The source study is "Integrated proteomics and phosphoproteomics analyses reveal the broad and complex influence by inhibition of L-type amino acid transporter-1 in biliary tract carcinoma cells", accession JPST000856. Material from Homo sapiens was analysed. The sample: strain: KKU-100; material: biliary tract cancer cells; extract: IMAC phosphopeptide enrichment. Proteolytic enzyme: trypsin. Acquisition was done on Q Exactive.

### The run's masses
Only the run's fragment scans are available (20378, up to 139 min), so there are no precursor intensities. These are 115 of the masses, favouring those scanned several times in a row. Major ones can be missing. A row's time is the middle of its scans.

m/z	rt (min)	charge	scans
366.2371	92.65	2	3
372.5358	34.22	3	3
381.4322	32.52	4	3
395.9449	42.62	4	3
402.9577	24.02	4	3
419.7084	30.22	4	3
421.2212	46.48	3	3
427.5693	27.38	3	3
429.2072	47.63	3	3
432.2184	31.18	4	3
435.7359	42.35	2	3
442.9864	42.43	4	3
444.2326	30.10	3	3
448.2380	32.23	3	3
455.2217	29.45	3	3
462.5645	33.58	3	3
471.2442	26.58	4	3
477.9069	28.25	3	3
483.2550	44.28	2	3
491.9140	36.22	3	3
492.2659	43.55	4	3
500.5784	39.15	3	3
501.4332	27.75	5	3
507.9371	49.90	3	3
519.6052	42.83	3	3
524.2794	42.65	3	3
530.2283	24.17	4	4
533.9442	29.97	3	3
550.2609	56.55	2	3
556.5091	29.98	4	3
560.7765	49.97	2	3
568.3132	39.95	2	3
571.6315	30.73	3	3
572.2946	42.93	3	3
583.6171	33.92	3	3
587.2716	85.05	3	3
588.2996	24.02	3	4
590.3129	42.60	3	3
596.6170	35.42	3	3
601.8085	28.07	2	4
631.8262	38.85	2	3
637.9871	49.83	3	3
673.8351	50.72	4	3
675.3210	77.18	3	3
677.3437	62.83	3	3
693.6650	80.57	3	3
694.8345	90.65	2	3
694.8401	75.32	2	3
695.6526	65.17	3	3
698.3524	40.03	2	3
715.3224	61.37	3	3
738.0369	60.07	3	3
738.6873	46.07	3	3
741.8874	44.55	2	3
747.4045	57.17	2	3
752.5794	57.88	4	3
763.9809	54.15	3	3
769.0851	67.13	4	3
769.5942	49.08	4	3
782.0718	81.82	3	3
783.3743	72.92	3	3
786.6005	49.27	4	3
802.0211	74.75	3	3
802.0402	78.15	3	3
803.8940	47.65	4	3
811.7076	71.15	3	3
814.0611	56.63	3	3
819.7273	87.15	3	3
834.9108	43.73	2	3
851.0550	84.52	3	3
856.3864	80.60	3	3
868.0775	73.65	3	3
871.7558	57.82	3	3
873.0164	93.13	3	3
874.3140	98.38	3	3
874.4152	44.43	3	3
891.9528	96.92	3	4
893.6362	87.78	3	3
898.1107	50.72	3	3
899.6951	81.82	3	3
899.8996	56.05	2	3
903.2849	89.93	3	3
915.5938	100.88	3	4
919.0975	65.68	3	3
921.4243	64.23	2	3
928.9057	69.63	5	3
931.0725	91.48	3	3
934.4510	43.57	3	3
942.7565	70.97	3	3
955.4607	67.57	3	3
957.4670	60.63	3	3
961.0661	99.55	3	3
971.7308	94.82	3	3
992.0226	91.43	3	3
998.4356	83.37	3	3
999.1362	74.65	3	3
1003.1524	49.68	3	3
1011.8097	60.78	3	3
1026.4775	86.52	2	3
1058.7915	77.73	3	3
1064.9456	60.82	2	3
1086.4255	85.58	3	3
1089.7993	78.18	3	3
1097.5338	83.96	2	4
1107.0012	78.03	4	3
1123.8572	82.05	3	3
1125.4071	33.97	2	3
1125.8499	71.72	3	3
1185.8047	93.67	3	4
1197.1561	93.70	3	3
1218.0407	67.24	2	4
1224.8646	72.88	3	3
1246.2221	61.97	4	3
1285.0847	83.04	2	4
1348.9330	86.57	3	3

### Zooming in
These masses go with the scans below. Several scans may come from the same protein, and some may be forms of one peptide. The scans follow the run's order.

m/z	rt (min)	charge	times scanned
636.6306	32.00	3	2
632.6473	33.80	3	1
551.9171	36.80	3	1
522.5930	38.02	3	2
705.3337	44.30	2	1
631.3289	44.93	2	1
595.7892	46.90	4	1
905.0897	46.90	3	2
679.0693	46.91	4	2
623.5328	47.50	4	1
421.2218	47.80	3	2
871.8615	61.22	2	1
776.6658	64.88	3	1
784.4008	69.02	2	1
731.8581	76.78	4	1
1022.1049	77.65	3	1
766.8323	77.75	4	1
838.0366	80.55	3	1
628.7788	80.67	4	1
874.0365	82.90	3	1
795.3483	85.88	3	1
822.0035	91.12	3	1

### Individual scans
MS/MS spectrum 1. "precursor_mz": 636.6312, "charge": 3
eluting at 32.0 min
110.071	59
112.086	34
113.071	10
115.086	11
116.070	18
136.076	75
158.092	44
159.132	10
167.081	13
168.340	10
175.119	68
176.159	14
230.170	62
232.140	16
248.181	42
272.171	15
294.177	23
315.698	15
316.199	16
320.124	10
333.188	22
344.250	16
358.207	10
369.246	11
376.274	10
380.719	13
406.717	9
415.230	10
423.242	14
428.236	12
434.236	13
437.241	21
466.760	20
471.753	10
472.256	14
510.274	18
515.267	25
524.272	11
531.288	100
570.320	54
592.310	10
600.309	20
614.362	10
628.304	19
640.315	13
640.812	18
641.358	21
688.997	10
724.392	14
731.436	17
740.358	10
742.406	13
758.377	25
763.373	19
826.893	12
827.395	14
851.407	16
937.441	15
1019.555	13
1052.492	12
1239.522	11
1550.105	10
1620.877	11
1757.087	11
Annotation:
y(1) +R 175.119
y(2) +G 232.140
y(3) +T 333.188
y(4) +T 434.236
y(5) +P 531.288
b(3)²⁺ +(+229.16)-RSN 294.177
b(6)²⁺ +ATN 437.241
b(8)²⁺ +SS 524.272
y(1)-NH3 158.092
y(6)-H3PO4 600.309
y(7)-H3PO4 763.373
y(9)-H3PO4 937.441
b(3)-NH3 570.320
b(4)-NH3 641.358
b(5)-NH3 742.406
b(6)-H2O²⁺ 428.236
b(7)-H2O²⁺ 471.753
b(8)-H2O²⁺ 515.267
b(10)-H3PO4²⁺ 640.315
Imm-R-NH3 112.086
Imm-Y 136.076
whole tag 230.170
b(10)-H3PO4²⁺+i 640.812
Proposed peptide: (+229.16)-RSNATNSSYS(+79.97)PTTGR
Confidence in the match: 0.98
Protein: Rho guanine nucleotide exchange factor TIAM1 (TIAM1, Q13009)

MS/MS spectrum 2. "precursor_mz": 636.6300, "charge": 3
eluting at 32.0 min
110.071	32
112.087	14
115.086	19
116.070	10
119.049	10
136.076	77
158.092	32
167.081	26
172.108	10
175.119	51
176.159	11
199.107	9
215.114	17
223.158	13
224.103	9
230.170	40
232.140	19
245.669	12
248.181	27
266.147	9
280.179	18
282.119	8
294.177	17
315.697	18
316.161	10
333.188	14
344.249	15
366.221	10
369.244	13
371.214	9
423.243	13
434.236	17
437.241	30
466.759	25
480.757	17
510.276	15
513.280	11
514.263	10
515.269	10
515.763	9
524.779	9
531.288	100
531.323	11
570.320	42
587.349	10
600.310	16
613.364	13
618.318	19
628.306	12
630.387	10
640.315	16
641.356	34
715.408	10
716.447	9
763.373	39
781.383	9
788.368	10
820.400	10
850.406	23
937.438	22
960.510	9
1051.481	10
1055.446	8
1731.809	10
Same precursor as scan 1 and at about the same time. A modification may sit on another residue here, which would move the fragments between the two sites. Recurring here: that scan's b(3)²⁺, b(6)²⁺, y(1), y(2), y(3), y(4) and y(5).
Annotation:
y(1) +R 175.119
y(2) +G 232.140
y(3) +T 333.188
y(4) +T 434.236
y(5) +P 531.288
y(5)²⁺ 266.147
y(6) +S 618.318
y(7) +Y 781.383
b(3) +(+229.16)-RSN 587.349
b(3)²⁺ 294.177
b(6)²⁺ +ATN 437.241
b(7) +S 960.510
b(7)²⁺ 480.757
y(1)-NH3 158.092
y(2)-NH3 215.114
y(3)-NH3 316.161
y(5)-H2O 513.280
y(5)-NH3 514.263
y(6)-H2O 600.310
y(7)-H2O 763.373
y(8)-H3PO4 850.406
y(9)-H3PO4 937.438
y(10)-H3PO4 1051.481
b(3)-NH3 570.320
b(4)-NH3 641.356
b(5)-H2O²⁺ 371.214
b(8)-H3PO4²⁺ 515.269
b(10)-H3PO4²⁺ 640.315
int PT 199.107
Imm-R-NH3 112.087
Imm-Y 136.076
whole tag 230.170
Proposed peptide: (+229.16)-RSNATNSS(+79.97)YSPTTGR
Confidence in the match: 0.80
Runners-up: (+229.16)-RSNATNSSYS(+79.97)PTTGR, probability 0.15
The site of the modification is ambiguous.
Protein: Rho guanine nucleotide exchange factor TIAM1 (TIAM1, Q13009)

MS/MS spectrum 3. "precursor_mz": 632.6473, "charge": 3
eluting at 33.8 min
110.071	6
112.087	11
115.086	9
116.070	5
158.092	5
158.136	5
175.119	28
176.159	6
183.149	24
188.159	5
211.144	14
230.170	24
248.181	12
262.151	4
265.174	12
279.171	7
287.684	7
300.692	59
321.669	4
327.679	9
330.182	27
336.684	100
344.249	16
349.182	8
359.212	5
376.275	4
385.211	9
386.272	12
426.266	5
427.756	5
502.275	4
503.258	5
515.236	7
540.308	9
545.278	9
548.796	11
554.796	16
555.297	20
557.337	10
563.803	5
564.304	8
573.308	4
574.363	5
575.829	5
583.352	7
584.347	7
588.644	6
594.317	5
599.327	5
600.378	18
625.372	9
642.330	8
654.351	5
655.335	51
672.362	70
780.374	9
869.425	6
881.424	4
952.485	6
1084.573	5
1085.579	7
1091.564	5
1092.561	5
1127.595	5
Annotation:
y(1) +R 175.119
y(2) +S 262.151
y(3) +S 349.182
y(6)²⁺ +PGR 330.182
b(1) +(+229.16)-R 386.272
b(3) +GN 557.337
b(3)²⁺ 279.171
b(4) +D 672.362
b(4)²⁺ 336.684
b(5)²⁺ +P 385.211
y(1)-NH3 158.092
y(5)-NH3 545.278
y(6)-NH3 642.330
y(6)-NH3²⁺ 321.669
y(11)-H3PO4²⁺ 563.803
b(2)-NH3 426.266
b(3)-NH3 540.308
b(4)-H2O 654.351
b(4)-NH3 655.335
b(4)-H2O²⁺ 327.679
int PL-CO 183.149
int PL 211.144
Imm-R-NH3 112.087
whole tag 230.170
Proposed peptide: (+229.16)-RGNDPLTSS(+79.97)PGRSSR
Confidence in the match: 0.65
Runners-up: (+229.16)-RGNDPLTS(+79.97)SPGRSSR, probability 0.20; (+229.16)-RGNDPLT(+79.97)SSPGRSSR, probability 0.15
The site of the modification is ambiguous.
Protein: DNA replication licensing factor MCM2 (MCM2, P49736)

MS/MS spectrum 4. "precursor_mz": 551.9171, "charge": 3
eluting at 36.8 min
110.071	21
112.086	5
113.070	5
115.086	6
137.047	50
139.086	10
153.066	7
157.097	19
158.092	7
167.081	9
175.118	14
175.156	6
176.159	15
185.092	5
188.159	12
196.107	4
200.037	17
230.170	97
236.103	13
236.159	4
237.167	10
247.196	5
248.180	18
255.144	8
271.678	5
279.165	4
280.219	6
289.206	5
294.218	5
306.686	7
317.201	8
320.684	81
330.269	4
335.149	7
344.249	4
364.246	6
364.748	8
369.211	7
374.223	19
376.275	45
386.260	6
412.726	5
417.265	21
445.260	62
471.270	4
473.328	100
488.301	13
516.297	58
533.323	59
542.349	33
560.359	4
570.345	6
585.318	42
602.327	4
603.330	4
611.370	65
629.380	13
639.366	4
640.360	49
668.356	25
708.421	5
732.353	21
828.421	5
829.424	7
Annotation:
y(1) +K(+229.16) 376.275
y(2) +P 473.328
y(2)²⁺ 237.167
b(1) +(+229.16)-S 317.201
b(2) +G 374.223
b(3) +A 445.260
b(4) +A 516.297
y(3)-H3PO4 542.349
y(3)-H3PO4²⁺ 271.678
y(4)-H3PO4 629.380
b(5)-H3PO4 585.318
b(6)-H3PO4 732.353
a(1) 289.206
a(3) 417.265
a(4) 488.301
whole tag 230.170
Proposed peptide: (+229.16)-SGAAS(+79.97)M(+15.99)PSS(+79.97)PK(+229.16)
Confidence in the match: 0.55
Runners-up: (+229.16)-SGAASM(+15.99)PS(+79.97)S(+79.97)PK(+229.16), probability 0.25; (+229.16)-SGAAS(+79.97)M(+15.99)PS(+79.97)SPK(+229.16), probability 0.20
The site of the modification is ambiguous.
Protein: Pleckstrin homology-like domain family B member 2 (PHLDB2, Q86SQ0)

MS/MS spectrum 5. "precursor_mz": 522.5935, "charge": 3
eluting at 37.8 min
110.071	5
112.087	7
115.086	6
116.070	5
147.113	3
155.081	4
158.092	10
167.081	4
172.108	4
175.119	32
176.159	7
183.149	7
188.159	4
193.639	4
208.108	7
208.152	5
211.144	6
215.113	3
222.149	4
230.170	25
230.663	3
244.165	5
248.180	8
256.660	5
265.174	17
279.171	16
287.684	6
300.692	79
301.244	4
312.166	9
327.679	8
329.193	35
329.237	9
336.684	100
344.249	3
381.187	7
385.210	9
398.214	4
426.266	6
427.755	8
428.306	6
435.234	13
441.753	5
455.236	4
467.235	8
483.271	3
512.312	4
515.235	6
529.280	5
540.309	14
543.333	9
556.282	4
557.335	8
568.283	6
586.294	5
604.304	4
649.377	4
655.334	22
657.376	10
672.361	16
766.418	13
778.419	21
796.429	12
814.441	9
Annotation:
y(1) +R 175.119
y(3) +PG 329.193
b(1)²⁺ +(+229.16)-R 193.639
b(2)²⁺ +G 222.149
b(3) +N 557.335
b(3)²⁺ 279.171
b(4) +D 672.361
b(4)²⁺ 336.684
b(5)²⁺ +P 385.210
b(6)²⁺ +L 441.753
y(1)-NH3 158.092
y(2)-NH3 215.113
y(3)-NH3 312.166
y(4)-H3PO4 398.214
y(6)-H3PO4 586.294
y(8)-H3PO4 796.429
b(2)-NH3 426.266
b(3)-NH3 540.309
b(4)-NH3 655.334
b(4)-H2O²⁺ 327.679
b(7)-H2O²⁺ 483.271
int PG 155.081
int PL-CO 183.149
int PL 211.144
Imm-R-NH3 112.087
whole tag 230.170
Proposed peptide: (+229.16)-RGNDPLTSS(+79.97)PGR
Confidence in the match: 0.75
Runners-up: (+229.16)-RGNDPLT(+79.97)SSPGR, probability 0.20; (+229.16)-RGNDPLTS(+79.97)SPGR, probability 0.05
The site of the modification is ambiguous.
Protein: DNA replication licensing factor MCM2 (MCM2, P49736)

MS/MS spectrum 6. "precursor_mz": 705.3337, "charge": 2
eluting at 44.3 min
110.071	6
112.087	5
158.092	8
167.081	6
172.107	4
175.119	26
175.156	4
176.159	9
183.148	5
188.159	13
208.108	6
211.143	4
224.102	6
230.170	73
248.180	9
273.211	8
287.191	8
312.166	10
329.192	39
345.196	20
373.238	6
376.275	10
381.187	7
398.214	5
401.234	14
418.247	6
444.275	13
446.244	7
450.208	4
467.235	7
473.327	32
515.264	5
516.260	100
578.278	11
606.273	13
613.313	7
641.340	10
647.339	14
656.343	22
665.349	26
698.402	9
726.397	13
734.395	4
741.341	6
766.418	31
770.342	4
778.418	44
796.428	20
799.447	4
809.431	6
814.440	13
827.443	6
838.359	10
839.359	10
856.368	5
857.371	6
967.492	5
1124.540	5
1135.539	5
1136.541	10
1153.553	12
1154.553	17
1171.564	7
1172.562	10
Annotation:
y(1) +R 175.119
y(3) +PG 329.192
b(1) +(+229.16)-G 287.191
b(2) +N 401.234
b(3) +D 516.260
b(4) +P 613.313
b(5) +L 726.397
b(6) +T 827.443
y(1)-NH3 158.092
y(3)-NH3 312.166
y(4)-H3PO4 398.214
y(8)-H3PO4 796.428
b(6)-H2O 809.431
a(2) 373.238
a(5) 698.402
a(6) 799.447
prec-H3PO4²⁺ 656.343
Imm-R-NH3 112.087
whole tag 230.170
Proposed peptide: (+229.16)-GNDPLTSS(+79.97)PGR
Confidence in the match: 0.98
Protein: DNA replication licensing factor MCM2 (MCM2, P49736)

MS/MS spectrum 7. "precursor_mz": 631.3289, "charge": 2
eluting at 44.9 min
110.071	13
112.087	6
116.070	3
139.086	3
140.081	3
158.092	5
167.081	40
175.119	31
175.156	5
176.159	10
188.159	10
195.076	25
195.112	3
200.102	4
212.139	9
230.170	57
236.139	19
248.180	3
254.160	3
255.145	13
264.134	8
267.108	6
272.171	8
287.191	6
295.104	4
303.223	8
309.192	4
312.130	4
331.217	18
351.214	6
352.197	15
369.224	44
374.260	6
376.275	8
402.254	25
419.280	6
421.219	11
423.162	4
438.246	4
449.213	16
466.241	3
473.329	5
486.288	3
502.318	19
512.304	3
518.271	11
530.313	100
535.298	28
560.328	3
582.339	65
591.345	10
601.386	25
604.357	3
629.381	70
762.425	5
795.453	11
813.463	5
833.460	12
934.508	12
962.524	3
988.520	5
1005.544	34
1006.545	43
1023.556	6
Annotation:
y(1) +R 175.119
y(2) +P 272.171
y(3) +P 369.224
b(1) +(+229.16)-T 331.217
b(2) +A 402.254
b(3) +Q 530.313
b(4) +V 629.381
y(1)-NH3 158.092
y(2)-H2O 254.160
y(2)-NH3 255.145
y(3)-H2O 351.214
y(3)-NH3 352.197
y(4)-H3PO4 438.246
y(5)-H3PO4 535.298
y(7)-H3PO4 762.425
y(8)-H3PO4 833.460
b(3)-H2O 512.304
b(6)-H3PO4 795.453
a(1) 303.223
a(2) 374.260
a(3) 502.318
a(4) 601.386
prec-H3PO4²⁺ 582.339
int PP 195.112
int AQ 200.102
Imm-R-NH3 112.087
whole tag 230.170
Proposed peptide: (+229.16)-TAQVPS(+79.97)PPR
Confidence in the match: 0.99
Protein: Apoptotic chromatin condensation inducer in the nucleus (ACIN1, Q9UKV3)

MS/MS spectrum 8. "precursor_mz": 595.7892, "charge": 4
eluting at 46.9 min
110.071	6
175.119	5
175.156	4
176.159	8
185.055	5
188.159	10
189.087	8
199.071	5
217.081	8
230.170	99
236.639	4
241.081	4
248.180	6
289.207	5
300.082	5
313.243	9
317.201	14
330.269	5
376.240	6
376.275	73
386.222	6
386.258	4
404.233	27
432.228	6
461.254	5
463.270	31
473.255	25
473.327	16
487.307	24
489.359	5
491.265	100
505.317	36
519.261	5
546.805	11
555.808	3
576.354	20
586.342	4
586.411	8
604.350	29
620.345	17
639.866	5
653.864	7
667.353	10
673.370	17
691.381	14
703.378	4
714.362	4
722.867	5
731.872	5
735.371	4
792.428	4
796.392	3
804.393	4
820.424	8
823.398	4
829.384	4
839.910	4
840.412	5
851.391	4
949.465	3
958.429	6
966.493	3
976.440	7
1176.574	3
Annotation:
y(1) +K(+229.16) 376.275
y(2) +E 505.317
y(3) +D 620.345
y(4) +D 735.371
b(1) +(+229.16)-S 317.201
b(2) +S 404.233
b(3) +S 491.265
b(4) +I 604.350
b(5) +S 691.381
b(6) +E 820.424
b(7) +E 949.465
b(8)²⁺ +K(+229.16) 653.864
y(2)-H2O 487.307
y(5)-H3PO4 804.393
y(7)-H3PO4 976.440
y(8)-H3PO4²⁺ 667.353
y(9)-H3PO4²⁺ 731.872
y(10)-H3PO4²⁺ 796.392
y(11)-H3PO4²⁺ 839.910
b(2)-H2O 386.222
b(3)-H2O 473.255
b(4)-H2O 586.342
b(5)-H2O 673.370
a(1) 289.207
a(2) 376.240
a(3) 463.270
a(4) 576.354
a(6) 792.428
int SE-CO 189.087
int SE-H2O 199.071
int SE 217.081
int SEEK(+229.16) 703.378
whole tag 230.170
y(11)-H3PO4²⁺+i 840.412
Proposed peptide: (+229.16)-SSSISEEK(+229.16)GDS(+79.97)DDEK(+229.16)
Confidence in the match: 0.99
Protein: Apoptotic chromatin condensation inducer in the nucleus (ACIN1, Q9UKV3)

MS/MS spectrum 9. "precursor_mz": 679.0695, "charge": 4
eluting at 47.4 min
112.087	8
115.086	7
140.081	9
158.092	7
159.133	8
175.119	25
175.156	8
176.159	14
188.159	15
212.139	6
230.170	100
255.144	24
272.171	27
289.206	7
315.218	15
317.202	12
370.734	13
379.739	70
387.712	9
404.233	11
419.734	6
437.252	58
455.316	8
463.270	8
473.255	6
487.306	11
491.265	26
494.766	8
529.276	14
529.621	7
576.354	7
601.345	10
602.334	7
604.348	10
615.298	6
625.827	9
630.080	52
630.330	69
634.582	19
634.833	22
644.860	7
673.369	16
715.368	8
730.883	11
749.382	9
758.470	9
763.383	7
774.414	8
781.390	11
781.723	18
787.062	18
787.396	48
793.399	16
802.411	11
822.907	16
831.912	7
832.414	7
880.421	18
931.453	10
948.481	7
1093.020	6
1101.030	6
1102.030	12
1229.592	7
Relative to scan 8, the neutral mass is about 333.12 Da heavier. The peaks in common include that scan's b(1), b(2), b(3) and b(4).
Annotation:
y(1) +R 175.119
y(2) +P 272.171
y(3)²⁺ +K(+229.16) 315.218
y(4) +E 758.470
y(4)²⁺ 379.739
y(5)²⁺ +D 437.252
y(6)²⁺ +D 494.766
b(1) +(+229.16)-S 317.202
b(2) +S 404.233
b(3) +S 491.265
b(4) +I 604.348
y(1)-NH3 158.092
y(2)-NH3 255.144
y(4)-H2O²⁺ 370.734
y(7)-H3PO4²⁺ 529.276
y(9)-H3PO4 1229.592
y(9)-H3PO4²⁺ 615.298
b(3)-H2O 473.255
b(5)-H3PO4 673.369
b(6)-H3PO4 802.411
b(7)-H3PO4 931.453
b(8)-H3PO4²⁺ 644.860
b(10)-H3PO4²⁺ 730.883
a(1) 289.206
a(3) 463.270
a(4) 576.354
int DEK(+229.16) 602.334
Imm-R-NH3 112.087
whole tag 230.170
Proposed peptide: (+229.16)-SSSIS(+79.97)EEK(+229.16)GDS(+79.97)DDEK(+229.16)PR
Confidence in the match: 0.99
Protein: Apoptotic chromatin condensation inducer in the nucleus (ACIN1, Q9UKV3)

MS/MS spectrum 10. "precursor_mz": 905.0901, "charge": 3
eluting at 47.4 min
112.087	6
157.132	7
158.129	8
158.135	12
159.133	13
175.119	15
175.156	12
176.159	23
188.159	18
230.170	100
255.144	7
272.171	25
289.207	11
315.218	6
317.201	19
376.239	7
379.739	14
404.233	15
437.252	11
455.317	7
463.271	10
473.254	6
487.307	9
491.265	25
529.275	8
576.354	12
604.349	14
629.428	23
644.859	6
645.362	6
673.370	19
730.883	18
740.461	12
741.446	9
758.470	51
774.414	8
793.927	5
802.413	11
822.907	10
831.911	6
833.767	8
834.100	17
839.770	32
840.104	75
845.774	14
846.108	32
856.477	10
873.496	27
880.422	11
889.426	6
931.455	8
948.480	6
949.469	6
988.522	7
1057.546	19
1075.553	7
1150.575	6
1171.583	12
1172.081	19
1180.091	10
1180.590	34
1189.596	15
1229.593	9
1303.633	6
The same neutral mass as scan 9, in a different charge state and at about the same time. Shared peaks include scan 9's b(3), b(4), y(1), y(2), y(3)²⁺, y(4), y(4)²⁺ and y(5)²⁺.
Annotation:
y(1) +R 175.119
y(2) +P 272.171
y(3) +K(+229.16) 629.428
y(3)²⁺ 315.218
y(4) +E 758.470
y(4)²⁺ 379.739
y(5) +D 873.496
y(5)²⁺ 437.252
y(6) +D 988.522
b(1) +(+229.16)-S 317.201
b(2) +S 404.233
b(3) +S 491.265
b(4) +I 604.349
y(2)-NH3 255.144
y(4)-H2O 740.461
y(4)-NH3 741.446
y(5)-NH3 856.477
y(7)-H3PO4 1057.546
y(7)-H3PO4²⁺ 529.275
y(9)-H3PO4 1229.593
y(10)-H3PO4²⁺ 793.927
b(3)-H2O 473.254
b(5)-H3PO4 673.370
b(6)-H3PO4 802.413
b(7)-H3PO4 931.455
b(8)-H3PO4²⁺ 644.859
b(10)-H3PO4²⁺ 730.883
a(1) 289.207
a(2) 376.239
a(3) 463.271
a(4) 576.354
int K(+229.16)P 455.317
int EK(+229.16) 487.307
Imm-R-NH3 112.087
whole tag 230.170
b(8)-H3PO4²⁺+i 645.362
Proposed peptide: (+229.16)-SSSIS(+79.97)EEK(+229.16)GDS(+79.97)DDEK(+229.16)PR
Confidence in the match: 0.99
Protein: Apoptotic chromatin condensation inducer in the nucleus (ACIN1, Q9UKV3)

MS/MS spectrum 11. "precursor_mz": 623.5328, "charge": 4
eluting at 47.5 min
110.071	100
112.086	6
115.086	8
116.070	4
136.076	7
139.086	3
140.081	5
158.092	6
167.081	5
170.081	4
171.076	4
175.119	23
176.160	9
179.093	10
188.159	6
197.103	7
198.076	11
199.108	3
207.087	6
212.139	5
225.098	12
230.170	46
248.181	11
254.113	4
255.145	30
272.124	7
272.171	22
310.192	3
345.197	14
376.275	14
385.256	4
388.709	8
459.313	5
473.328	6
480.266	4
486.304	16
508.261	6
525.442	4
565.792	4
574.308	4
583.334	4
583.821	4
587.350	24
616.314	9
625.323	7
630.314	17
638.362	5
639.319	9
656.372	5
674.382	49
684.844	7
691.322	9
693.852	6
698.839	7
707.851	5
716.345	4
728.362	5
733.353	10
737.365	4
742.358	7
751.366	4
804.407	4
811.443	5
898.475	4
Annotation:
y(1) +R 175.119
y(2) +P 272.171
y(3) +L 385.256
y(4) +T 486.304
y(5) +T 587.350
y(6) +S 674.382
y(7) +H 811.443
b(1) +(+229.16)-D 345.197
b(2) +Y 508.261
y(1)-NH3 158.092
y(2)-NH3 255.145
y(6)-H2O 656.372
b(4)-H3PO4 691.322
b(5)-H3PO4 804.407
b(9)-H3PO4²⁺ 639.319
b(10)-H3PO4²⁺ 707.851
a(2) 480.266
int HS-CO 197.103
int HS-H2O 207.087
int HS 225.098
Imm-H 110.071
Imm-R-NH3 112.086
Imm-Y 136.076
whole tag 230.170
Proposed peptide: (+229.16)-DYNS(+79.97)LTRSEHS(+79.97)HSTTLPR isolated at M+1
Confidence in the match: 0.45
Runners-up: (+229.16)-DYNS(+79.97)LTRS(+79.97)EHSHSTTLPR isolated at M+1, probability 0.20; (+229.16)-DYNSLTRS(+79.97)EHS(+79.97)HSTTLPR isolated at M+1, probability 0.15; (+229.16)-DYNSLT(+79.97)RSEHS(+79.97)HSTTLPR isolated at M+1, probability 0.10
The site of the modification is ambiguous.
Protein: Integrin beta-4 (ITGB4, P16144)

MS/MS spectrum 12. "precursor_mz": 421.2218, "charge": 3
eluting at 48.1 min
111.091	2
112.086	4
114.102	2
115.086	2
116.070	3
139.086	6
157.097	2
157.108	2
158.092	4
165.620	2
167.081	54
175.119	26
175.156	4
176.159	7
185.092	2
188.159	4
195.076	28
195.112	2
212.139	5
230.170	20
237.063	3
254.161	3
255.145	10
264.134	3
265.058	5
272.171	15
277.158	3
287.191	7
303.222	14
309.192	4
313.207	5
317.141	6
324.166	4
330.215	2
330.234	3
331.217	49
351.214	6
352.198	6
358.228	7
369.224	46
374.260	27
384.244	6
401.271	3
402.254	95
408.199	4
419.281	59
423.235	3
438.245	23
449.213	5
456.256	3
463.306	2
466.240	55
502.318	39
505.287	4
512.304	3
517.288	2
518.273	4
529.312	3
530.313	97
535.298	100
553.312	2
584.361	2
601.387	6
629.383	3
Same neutral mass as scan 7, in a different charge state, but 3 min later. The peaks in common include scan 7's b(1), b(2), b(3), b(4), y(1), y(2) and y(3).
Annotation:
y(1) +R 175.119
y(2) +P 272.171
y(3) +P 369.224
y(5)²⁺ +PS(+79.97) 317.141
b(1) +(+229.16)-T 331.217
b(2) +A 402.254
b(3) +Q 530.313
b(4) +V 629.383
y(1)-H2O 157.108
y(1)-NH3 158.092
y(2)-H2O 254.161
y(2)-NH3 255.145
y(3)-H2O 351.214
y(3)-NH3 352.198
y(4)-H3PO4 438.245
y(5)-H3PO4 535.298
b(2)-H2O 384.244
b(3)-H2O 512.304
a(1) 303.222
a(2) 374.260
a(3) 502.318
a(4) 601.387
int PP 195.112
int PS(+79.97)-CO 237.063
int PS(+79.97) 265.058
Imm-R-NH3 112.086
whole tag 230.170
Proposed peptide: (+229.16)-TAQVPS(+79.97)PPR
Confidence in the match: 0.99
Protein: Apoptotic chromatin condensation inducer in the nucleus (ACIN1, Q9UKV3)

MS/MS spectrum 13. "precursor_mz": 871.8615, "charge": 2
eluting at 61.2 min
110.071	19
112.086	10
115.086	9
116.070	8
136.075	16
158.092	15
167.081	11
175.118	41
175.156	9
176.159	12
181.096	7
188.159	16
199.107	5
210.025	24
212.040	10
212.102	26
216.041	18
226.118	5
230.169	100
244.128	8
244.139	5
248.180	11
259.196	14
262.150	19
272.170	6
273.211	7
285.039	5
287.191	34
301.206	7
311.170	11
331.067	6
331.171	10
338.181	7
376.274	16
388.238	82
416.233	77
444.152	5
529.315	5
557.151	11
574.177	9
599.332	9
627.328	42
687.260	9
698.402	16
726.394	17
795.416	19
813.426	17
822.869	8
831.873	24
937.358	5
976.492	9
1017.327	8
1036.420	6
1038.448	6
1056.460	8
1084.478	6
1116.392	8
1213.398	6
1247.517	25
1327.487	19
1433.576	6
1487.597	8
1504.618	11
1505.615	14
Annotation:
y(1) +R 175.118
y(2) +S 262.150
y(4) +PG 416.233
b(7) 1084.478
b(8) +Y(+79.97) 1327.487
y(1)-NH3 158.092
y(2)-H2O 244.139
prec-H3PO4²⁺ 822.869
Imm-R-NH3 112.086
Imm-Y 136.075
Imm-Y(ph) 216.041
whole tag 230.169
Proposed peptide: (+229.16)-S(+79.97)RPGEM(+15.99)TY(+79.97)PGSR
Confidence in the match: 0.15
Runners-up: (+229.16)-S(+79.97)RPGEM(+15.99)T(+79.97)YPGSR, probability 0.10; (+229.16)-SRPGEM(+15.99)T(+79.97)Y(+79.97)PGSR, probability 0.05; (+229.16)-S(+79.97)RPGEM(+15.99)TYPGS(+79.97)R, probability 0.05; anything else, probability 0.65
The site of the modification is ambiguous.
Protein: Isoform 3 of Sorting nexin-20 (SNX20, Q7Z614-3), if the peptide is right

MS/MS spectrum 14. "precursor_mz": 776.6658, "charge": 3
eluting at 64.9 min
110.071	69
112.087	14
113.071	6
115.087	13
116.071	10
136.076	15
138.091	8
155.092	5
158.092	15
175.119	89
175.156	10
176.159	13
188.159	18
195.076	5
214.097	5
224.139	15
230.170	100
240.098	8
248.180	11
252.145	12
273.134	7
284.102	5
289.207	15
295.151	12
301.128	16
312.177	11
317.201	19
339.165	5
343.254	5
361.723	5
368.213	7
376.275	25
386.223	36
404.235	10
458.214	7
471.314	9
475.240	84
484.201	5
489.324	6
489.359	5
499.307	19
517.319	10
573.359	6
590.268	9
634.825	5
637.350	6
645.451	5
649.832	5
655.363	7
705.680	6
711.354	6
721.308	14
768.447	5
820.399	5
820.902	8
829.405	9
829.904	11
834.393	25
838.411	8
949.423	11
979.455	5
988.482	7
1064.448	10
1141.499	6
Annotation:
y(1) +R 175.119
y(2) +H 312.177
y(3) +Y 475.240
y(4) +D 590.268
y(5) +M 721.308
y(6) +L 834.393
y(7) +D 949.423
y(8) +D 1064.448
b(1) +(+229.16)-S 317.201
b(2) +S 404.235
b(3) +I 517.319
y(1)-NH3 158.092
y(2)-NH3 295.151
y(3)-NH3 458.214
b(2)-H2O 386.223
b(3)-H2O 499.307
a(1) 289.207
a(3) 489.324
int YH-CO 273.134
int YH 301.128
Imm-H 110.071
Imm-R-NH3 112.087
Imm-Y 136.076
whole tag 230.170
Proposed peptide: (+229.16)-SSIS(+79.97)S(+79.97)ISGRDDLMDYHR
Confidence in the match: 0.35
Runners-up: (+229.16)-SSIS(+79.97)SIS(+79.97)GRDDLMDYHR, probability 0.25; (+229.16)-SS(+79.97)IS(+79.97)SISGRDDLMDYHR, probability 0.10; (+229.16)-SSISS(+79.97)IS(+79.97)GRDDLMDYHR, probability 0.10; anything else, probability 0.20
The site of the modification is ambiguous.
Protein: Pleckstrin homology-like domain family B member 2 (PHLDB2, Q86SQ0)

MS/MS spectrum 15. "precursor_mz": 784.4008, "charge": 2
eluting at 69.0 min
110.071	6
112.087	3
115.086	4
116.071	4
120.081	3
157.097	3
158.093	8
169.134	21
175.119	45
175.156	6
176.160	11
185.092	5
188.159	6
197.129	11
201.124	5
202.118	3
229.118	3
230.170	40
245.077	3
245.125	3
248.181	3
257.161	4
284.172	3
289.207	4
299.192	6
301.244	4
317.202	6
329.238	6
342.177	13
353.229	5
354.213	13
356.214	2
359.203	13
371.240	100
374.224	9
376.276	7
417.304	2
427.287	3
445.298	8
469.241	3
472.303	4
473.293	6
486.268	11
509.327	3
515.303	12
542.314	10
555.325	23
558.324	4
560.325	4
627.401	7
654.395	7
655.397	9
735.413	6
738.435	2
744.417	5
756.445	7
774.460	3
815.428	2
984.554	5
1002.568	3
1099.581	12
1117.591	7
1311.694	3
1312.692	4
Annotation:
y(1) +R 175.119
y(3) +PV 371.240
y(4) +D 486.268
y(7) +TID 815.428
b(1) +(+229.16)-S 317.202
b(2) +G 374.224
b(3) +V 473.293
y(1)-NH3 158.093
y(2)-NH3 257.161
y(3)-H2O 353.229
y(3)-NH3 354.213
y(4)-NH3 469.241
b(2)-H2O 356.214
b(4)-H3PO4 542.314
b(5)-H3PO4 655.397
b(6)-H3PO4 756.445
b(8)-H3PO4 984.554
b(9)-H3PO4 1099.581
a(1) 289.207
a(3) 445.298
prec-H3PO4²⁺ 735.413
int GV 157.097
int PV-CO 169.134
int PV 197.129
int ID-CO 201.124
int ID 229.118
Imm-R-NH3 112.087
whole tag 230.170
Proposed peptide: (+229.16)-SGVS(+79.97)ITIDDPVR
Confidence in the match: 0.80
Runners-up: (+229.16)-SGVSIT(+79.97)IDDPVR, probability 0.20
The site of the modification is ambiguous.
Protein: Apoptotic chromatin condensation inducer in the nucleus (ACIN1, Q9UKV3)

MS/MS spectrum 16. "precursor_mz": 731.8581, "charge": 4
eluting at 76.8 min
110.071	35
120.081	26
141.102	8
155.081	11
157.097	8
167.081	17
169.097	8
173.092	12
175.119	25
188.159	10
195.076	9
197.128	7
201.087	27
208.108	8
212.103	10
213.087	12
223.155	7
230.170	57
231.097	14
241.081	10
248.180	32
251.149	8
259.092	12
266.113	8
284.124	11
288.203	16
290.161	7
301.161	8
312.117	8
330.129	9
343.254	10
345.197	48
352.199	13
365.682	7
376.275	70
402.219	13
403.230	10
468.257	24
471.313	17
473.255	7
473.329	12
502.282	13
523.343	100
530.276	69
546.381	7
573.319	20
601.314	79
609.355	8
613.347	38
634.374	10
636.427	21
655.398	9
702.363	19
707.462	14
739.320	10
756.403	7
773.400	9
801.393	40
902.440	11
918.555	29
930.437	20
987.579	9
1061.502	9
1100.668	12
Annotation: nothing assigned
Proposed peptide: not identified

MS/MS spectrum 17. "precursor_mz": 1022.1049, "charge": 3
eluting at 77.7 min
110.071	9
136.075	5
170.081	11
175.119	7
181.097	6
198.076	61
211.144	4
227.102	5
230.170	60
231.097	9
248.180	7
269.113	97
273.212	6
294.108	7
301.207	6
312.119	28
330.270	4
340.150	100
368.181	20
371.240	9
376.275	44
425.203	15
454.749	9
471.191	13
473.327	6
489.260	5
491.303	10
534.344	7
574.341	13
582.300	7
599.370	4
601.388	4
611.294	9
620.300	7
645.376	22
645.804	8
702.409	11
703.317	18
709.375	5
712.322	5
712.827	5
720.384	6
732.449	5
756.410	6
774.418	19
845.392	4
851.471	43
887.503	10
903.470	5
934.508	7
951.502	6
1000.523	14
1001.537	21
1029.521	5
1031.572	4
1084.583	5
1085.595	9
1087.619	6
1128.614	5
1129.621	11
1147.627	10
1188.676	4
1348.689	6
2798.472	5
Annotation:
y(1) +K(+229.16) 376.275
y(2) +D 491.303
y(4) +AM(+15.99) 709.375
y(6) +IE 951.502
b(1) +(+229.16)-A 301.207
b(5) 702.409
y(3)-CH4SO 574.341
y(4)-CH4SO 645.376
y(5)-CH4SO 774.418
y(6)-CH4SO 887.503
y(8)-CH4SO 1087.619
b(7)-H3PO4²⁺ 454.749
b(10)-H3PO4²⁺ 620.300
a(1) 273.212
Imm-H 110.071
whole tag 230.170
Proposed peptide: (+229.16)-ASSARHS(+79.97)SEDS(+79.97)DIT(+79.97)SLIEAM(+15.99)DK(+229.16)
Confidence in the match: 0.30
Runners-up: (+229.16)-ASSARHS(+79.97)SEDS(+79.97)DITS(+79.97)LIEAM(+15.99)DK(+229.16), probability 0.25; (+229.16)-ASSARHS(+79.97)SEDSDIT(+79.97)S(+79.97)LIEAM(+15.99)DK(+229.16), probability 0.20; anything else, probability 0.25
The site of the modification is ambiguous.
Protein: Transmembrane protein 131 (TMEM131, Q92545), if the peptide is right

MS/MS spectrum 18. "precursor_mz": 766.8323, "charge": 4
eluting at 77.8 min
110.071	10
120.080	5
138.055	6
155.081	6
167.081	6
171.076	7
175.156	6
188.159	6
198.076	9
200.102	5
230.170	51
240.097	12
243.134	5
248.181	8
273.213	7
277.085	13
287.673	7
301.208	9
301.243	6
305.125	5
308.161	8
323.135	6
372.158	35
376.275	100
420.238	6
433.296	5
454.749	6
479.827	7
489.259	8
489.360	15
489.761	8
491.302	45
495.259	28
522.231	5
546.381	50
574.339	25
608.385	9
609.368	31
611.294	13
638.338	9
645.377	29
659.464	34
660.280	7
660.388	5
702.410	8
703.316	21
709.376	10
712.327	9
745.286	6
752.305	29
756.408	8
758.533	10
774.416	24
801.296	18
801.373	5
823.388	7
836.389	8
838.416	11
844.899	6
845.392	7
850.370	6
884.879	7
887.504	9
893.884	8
Annotation:
y(1) +K(+229.16) 376.275
y(2) +D 491.302
y(3) +M(+15.99) 638.338
y(4) +A 709.376
y(5) +E 838.416
b(1) +(+229.16)-A 301.208
b(5) 702.410
b(6)²⁺ +H 420.238
y(3)-CH4SO 574.339
y(4)-CH4SO 645.377
y(5)-CH4SO 774.416
y(6)-CH4SO 887.504
b(7)-H3PO4²⁺ 454.749
b(10)-H3PO4²⁺ 660.280
b(12)-H3PO4²⁺ 801.296
a(1) 273.213
Imm-H 110.071
whole tag 230.170
Proposed peptide: (+229.16)-ASSARHS(+79.97)S(+79.97)EDS(+79.97)DITSLIEAM(+15.99)DK(+229.16)
Confidence in the match: 0.90
Protein: Transmembrane protein 131 (TMEM131, Q92545)

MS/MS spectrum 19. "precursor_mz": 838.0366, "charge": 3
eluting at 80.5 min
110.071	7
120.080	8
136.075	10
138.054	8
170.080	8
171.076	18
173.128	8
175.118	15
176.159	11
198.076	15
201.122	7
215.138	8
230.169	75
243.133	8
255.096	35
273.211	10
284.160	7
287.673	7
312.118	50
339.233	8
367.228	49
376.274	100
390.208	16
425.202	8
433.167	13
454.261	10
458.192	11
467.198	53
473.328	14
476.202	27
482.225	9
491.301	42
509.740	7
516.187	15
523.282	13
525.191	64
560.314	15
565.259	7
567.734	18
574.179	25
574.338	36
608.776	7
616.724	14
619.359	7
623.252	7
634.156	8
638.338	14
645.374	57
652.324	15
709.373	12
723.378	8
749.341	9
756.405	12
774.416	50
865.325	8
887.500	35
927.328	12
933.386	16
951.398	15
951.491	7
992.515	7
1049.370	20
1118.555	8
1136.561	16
Against scan 18, the neutral mass is about 552.21 Da lighter. The peaks in common include that scan's y(1), y(2), y(3) and y(4).
Annotation:
y(1) +K(+229.16) 376.274
y(2) +D 491.301
y(3) +M(+15.99) 638.338
y(4) +A 709.373
y(6) +IE 951.491
b(1) +(+229.16)-H 367.228
b(2) +S 454.261
b(5) +S(+79.97)ED 865.325
b(5)²⁺ 433.167
b(7)²⁺ +S(+79.97)D 574.179
y(3)-CH4SO 574.338
y(4)-CH4SO 645.374
y(5)-CH4SO 774.416
y(6)-CH4SO 887.500
b(3)-H3PO4 523.282
b(4)-H3PO4 652.324
b(7)-H3PO4 1049.370
b(7)-H3PO4²⁺ 525.191
a(1) 339.233
Imm-H 110.071
whole tag 230.169
Proposed peptide: (+229.16)-HSS(+79.97)EDS(+79.97)DITSLIEAM(+15.99)DK(+229.16)
Confidence in the match: 0.95
Protein: Transmembrane protein 131 (TMEM131, Q92545)

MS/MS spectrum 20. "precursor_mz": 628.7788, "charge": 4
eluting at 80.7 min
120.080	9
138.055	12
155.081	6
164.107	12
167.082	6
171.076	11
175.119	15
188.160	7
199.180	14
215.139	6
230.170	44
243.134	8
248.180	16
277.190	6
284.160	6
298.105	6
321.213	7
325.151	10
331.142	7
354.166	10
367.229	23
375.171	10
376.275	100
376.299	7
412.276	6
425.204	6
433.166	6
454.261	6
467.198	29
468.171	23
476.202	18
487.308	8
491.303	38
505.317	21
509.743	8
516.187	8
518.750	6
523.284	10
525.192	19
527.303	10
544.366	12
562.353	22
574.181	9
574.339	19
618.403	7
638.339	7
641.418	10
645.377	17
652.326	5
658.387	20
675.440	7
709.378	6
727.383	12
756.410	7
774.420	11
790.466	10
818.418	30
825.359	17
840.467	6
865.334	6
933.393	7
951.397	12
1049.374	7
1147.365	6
Same neutral mass as scan 19, in a different charge state and at about the same time. Recurring here: that scan's b(2), b(5), b(5)²⁺, b(7)²⁺, y(1), y(2), y(3) and y(4).
Annotation:
y(1) +K(+229.16) 376.275
y(2) +D 491.303
y(3) +M(+15.99) 638.339
y(4) +A 709.378
b(1) +(+229.16)-H 367.229
b(2) +S 454.261
b(5) +S(+79.97)ED 865.334
b(5)²⁺ 433.166
b(7) +S(+79.97)D 1147.365
b(7)²⁺ 574.181
y(3)-CH4SO 574.339
y(4)-CH4SO 645.377
y(5)-CH4SO 774.420
b(3)-H3PO4 523.284
b(4)-H3PO4 652.326
b(7)-H3PO4 1049.374
b(7)-H3PO4²⁺ 525.192
whole tag 230.170
Proposed peptide: (+229.16)-HSS(+79.97)EDS(+79.97)DITSLIEAM(+15.99)DK(+229.16)
Confidence in the match: 0.90
Runners-up: (+229.16)-HS(+79.97)SEDS(+79.97)DITSLIEAM(+15.99)DK(+229.16), probability 0.05
The site of the modification is ambiguous.
Protein: Transmembrane protein 131 (TMEM131, Q92545)

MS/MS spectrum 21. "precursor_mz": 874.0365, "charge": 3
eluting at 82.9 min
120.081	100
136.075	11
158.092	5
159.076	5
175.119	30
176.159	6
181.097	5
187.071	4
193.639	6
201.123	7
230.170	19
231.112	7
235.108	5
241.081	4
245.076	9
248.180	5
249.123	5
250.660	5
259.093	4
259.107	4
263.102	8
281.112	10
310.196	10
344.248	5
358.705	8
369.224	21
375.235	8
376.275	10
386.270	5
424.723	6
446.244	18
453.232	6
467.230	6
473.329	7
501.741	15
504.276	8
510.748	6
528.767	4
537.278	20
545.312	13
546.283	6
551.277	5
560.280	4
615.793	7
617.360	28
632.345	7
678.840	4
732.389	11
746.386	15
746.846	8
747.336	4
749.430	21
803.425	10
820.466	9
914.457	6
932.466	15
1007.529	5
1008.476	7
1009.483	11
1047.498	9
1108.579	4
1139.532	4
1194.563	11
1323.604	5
Annotation:
y(1) +R 175.119
y(3) +SL 375.235
y(4) +E 504.276
y(5) +L 617.360
y(6) +D 732.389
y(7) +A 803.425
y(8) +E 932.466
y(9) +D 1047.498
y(10) +F 1194.563
y(11) +E 1323.604
b(1) +(+229.16)-R 386.270
b(1)²⁺ 193.639
b(2)²⁺ +N 250.660
y(1)-NH3 158.092
y(8)-H2O 914.457
b(4)-H3PO4²⁺ 358.705
b(6)-H3PO4²⁺ 467.230
int AD-CO 159.076
int AD 187.071
int SL 201.123
int FD-CO 235.108
int DE 245.076
int FD 263.102
Imm-F 120.081
whole tag 230.170
Proposed peptide: (+229.16)-RNFS(+79.97)C(+57.02)GS(+79.97)VEFDEADLESLR
Confidence in the match: 0.99
Protein: Pleckstrin homology-like domain family B member 2 (PHLDB2, Q86SQ0)

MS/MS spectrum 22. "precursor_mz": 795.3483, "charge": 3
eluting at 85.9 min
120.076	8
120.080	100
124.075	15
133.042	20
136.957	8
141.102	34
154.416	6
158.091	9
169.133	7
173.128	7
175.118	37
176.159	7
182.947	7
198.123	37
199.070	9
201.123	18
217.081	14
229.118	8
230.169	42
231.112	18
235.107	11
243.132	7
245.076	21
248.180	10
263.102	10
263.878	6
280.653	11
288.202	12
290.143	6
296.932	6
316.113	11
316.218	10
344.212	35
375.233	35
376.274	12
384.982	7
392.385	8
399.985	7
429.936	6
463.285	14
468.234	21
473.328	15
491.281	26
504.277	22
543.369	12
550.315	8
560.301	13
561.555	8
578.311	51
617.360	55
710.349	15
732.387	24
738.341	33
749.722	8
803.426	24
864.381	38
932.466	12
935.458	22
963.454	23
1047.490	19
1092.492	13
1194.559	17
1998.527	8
Compared with scan 21, the neutral mass is about 236.06 Da lighter. The peaks in common include that scan's y(3), y(4), y(5), y(6), y(7), y(8), y(9) and y(10).
Annotation:
y(1) +R 175.118
y(2) +L 288.202
y(3) +S 375.233
y(4) +E 504.277
y(5) +L 617.360
y(6) +D 732.387
y(7) +A 803.426
y(8) +E 932.466
y(9) +D 1047.490
y(10) +F 1194.559
b(1) +(+229.16)-N 344.212
b(2) +F 491.281
b(3) +S 578.311
b(4) +C(+57.02) 738.341
y(1)-NH3 158.091
b(3)-H2O 560.301
b(6)-H3PO4 864.381
b(7)-H3PO4 963.454
b(8)-H3PO4 1092.492
a(1) 316.218
a(2) 463.285
a(3) 550.315
a(4) 710.349
int SL-CO 173.128
int ES-H2O 199.070
int SL 201.123
int ES 217.081
int VE 229.118
int FS 235.107
int LE 243.132
int DE 245.076
int FD 263.102
int DEA 316.113
Imm-F 120.080
Imm-C(cam) 133.042
whole tag 230.169
Proposed peptide: (+229.16)-NFSC(+57.02)GS(+79.97)VEFDEADLESLR
Confidence in the match: 0.98
Protein: Pleckstrin homology-like domain family B member 2 (PHLDB2, Q86SQ0)

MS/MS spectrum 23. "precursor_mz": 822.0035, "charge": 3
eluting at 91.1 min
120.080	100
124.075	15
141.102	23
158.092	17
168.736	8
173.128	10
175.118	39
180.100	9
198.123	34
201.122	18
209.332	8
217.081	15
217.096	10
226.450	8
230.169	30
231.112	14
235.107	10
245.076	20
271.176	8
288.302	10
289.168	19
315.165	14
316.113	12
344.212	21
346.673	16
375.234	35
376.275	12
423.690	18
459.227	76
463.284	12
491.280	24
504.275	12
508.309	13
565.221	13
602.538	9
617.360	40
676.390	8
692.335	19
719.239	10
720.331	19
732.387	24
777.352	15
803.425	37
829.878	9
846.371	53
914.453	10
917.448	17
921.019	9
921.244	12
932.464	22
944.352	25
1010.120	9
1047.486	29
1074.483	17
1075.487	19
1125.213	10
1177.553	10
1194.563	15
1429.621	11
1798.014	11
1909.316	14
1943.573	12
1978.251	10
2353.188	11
Compared with scan 22, this peptide measures about 79.97 Da heavier. The peaks in common include scan 22's y(3), y(4), y(5), y(6), y(7), y(8), y(9) and y(10).
Annotation:
y(1) +R 175.118
y(3) +SL 375.234
y(4) +E 504.275
y(5) +L 617.360
y(6) +D 732.387
y(7) +A 803.425
y(8) +E 932.464
y(9) +D 1047.486
y(10) +F 1194.563
b(1) +(+229.16)-N 344.212
b(2) +F 491.280
y(1)-NH3 158.092
y(2)-NH3 271.176
y(8)-H2O 914.453
b(4)-H3PO4 720.331
b(5)-H3PO4 777.352
b(6)-H3PO4 944.352
a(2) 463.284
int SL-CO 173.128
int SL 201.122
int ES 217.081
int DE 245.076
int DEA 316.113
Imm-F 120.080
whole tag 230.169
Proposed peptide: (+229.16)-NFS(+79.97)C(+57.02)GS(+79.97)VEFDEADLESLR
Confidence in the match: 0.99
Protein: Pleckstrin homology-like domain family B member 2 (PHLDB2, Q86SQ0)

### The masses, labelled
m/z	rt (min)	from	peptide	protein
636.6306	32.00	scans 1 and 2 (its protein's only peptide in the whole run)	(+229.16)-RSNATNSSYS(+79.97)PTTGR	TIAM1 (rests on one peptide)
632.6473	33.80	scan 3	(+229.16)-RGNDPLTSS(+79.97)PGRSSR (site uncertain)	MCM2
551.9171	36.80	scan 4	(+229.16)-SGAAS(+79.97)M(+15.99)PSS(+79.97)PK(+229.16) (site uncertain)	PHLDB2
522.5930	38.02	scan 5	(+229.16)-RGNDPLTSS(+79.97)PGR (site uncertain)	MCM2
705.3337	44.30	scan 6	(+229.16)-GNDPLTSS(+79.97)PGR	MCM2
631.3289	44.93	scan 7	(+229.16)-TAQVPS(+79.97)PPR	ACIN1
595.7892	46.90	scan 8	(+229.16)-SSSISEEK(+229.16)GDS(+79.97)DDEK(+229.16)	ACIN1
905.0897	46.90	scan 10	(+229.16)-SSSIS(+79.97)EEK(+229.16)GDS(+79.97)DDEK(+229.16)PR	ACIN1
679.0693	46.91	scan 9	(+229.16)-SSSIS(+79.97)EEK(+229.16)GDS(+79.97)DDEK(+229.16)PR	ACIN1
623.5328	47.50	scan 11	(+229.16)-DYNS(+79.97)LTRSEHS(+79.97)HSTTLPR isolated at M+1 (site uncertain)	ITGB4
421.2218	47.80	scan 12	(+229.16)-TAQVPS(+79.97)PPR	ACIN1
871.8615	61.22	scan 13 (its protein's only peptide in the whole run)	(+229.16)-S(+79.97)RPGEM(+15.99)TY(+79.97)PGSR (only a guess)	SNX20, if the peptide is right (rests on one peptide)
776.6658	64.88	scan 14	(+229.16)-SSIS(+79.97)S(+79.97)ISGRDDLMDYHR (site uncertain)	PHLDB2
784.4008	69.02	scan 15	(+229.16)-SGVS(+79.97)ITIDDPVR (site uncertain)	ACIN1
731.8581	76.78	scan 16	unlabelled	-
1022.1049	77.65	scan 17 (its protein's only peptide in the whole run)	(+229.16)-ASSARHS(+79.97)SEDS(+79.97)DIT(+79.97)SLIEAM(+15.99)DK(+229.16) (only a guess)	TMEM131, if the peptide is right (rests on one peptide)
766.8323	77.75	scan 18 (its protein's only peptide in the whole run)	(+229.16)-ASSARHS(+79.97)S(+79.97)EDS(+79.97)DITSLIEAM(+15.99)DK(+229.16)	TMEM131 (rests on one peptide)
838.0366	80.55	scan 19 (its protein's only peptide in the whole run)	(+229.16)-HSS(+79.97)EDS(+79.97)DITSLIEAM(+15.99)DK(+229.16)	TMEM131 (rests on one peptide)
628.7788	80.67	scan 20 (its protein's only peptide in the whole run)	(+229.16)-HSS(+79.97)EDS(+79.97)DITSLIEAM(+15.99)DK(+229.16) (site uncertain)	TMEM131 (rests on one peptide)
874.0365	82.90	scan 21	(+229.16)-RNFS(+79.97)C(+57.02)GS(+79.97)VEFDEADLESLR	PHLDB2
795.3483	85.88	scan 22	(+229.16)-NFSC(+57.02)GS(+79.97)VEFDEADLESLR	PHLDB2
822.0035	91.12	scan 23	(+229.16)-NFS(+79.97)C(+57.02)GS(+79.97)VEFDEADLESLR	PHLDB2

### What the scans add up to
- Scans 3, 5 and 6: 3 peptides of DNA replication licensing factor MCM2 (MCM2, P49736). These scans cover residues 19-33 of its 904 residues.
- Scans 4, 14, 21, 22 and 23: 4 peptides of Pleckstrin homology-like domain family B member 2 (PHLDB2, Q86SQ0). These scans cover residues 196-206, 381-399 and 414-430 of its 1253 residues.
- Scans 7, 8, 9, 10, 12 and 15: 4 peptides of Apoptotic chromatin condensation inducer in the nucleus (ACIN1, Q9UKV3). These scans cover residues 206-222 and 987-1007 of its 1341 residues.
- Scans 18, 19 and 20: 2 peptides of Transmembrane protein 131 (TMEM131, Q92545). These scans cover residues 1335-1356 of its 1883 residues. Scan 17 may belong here too.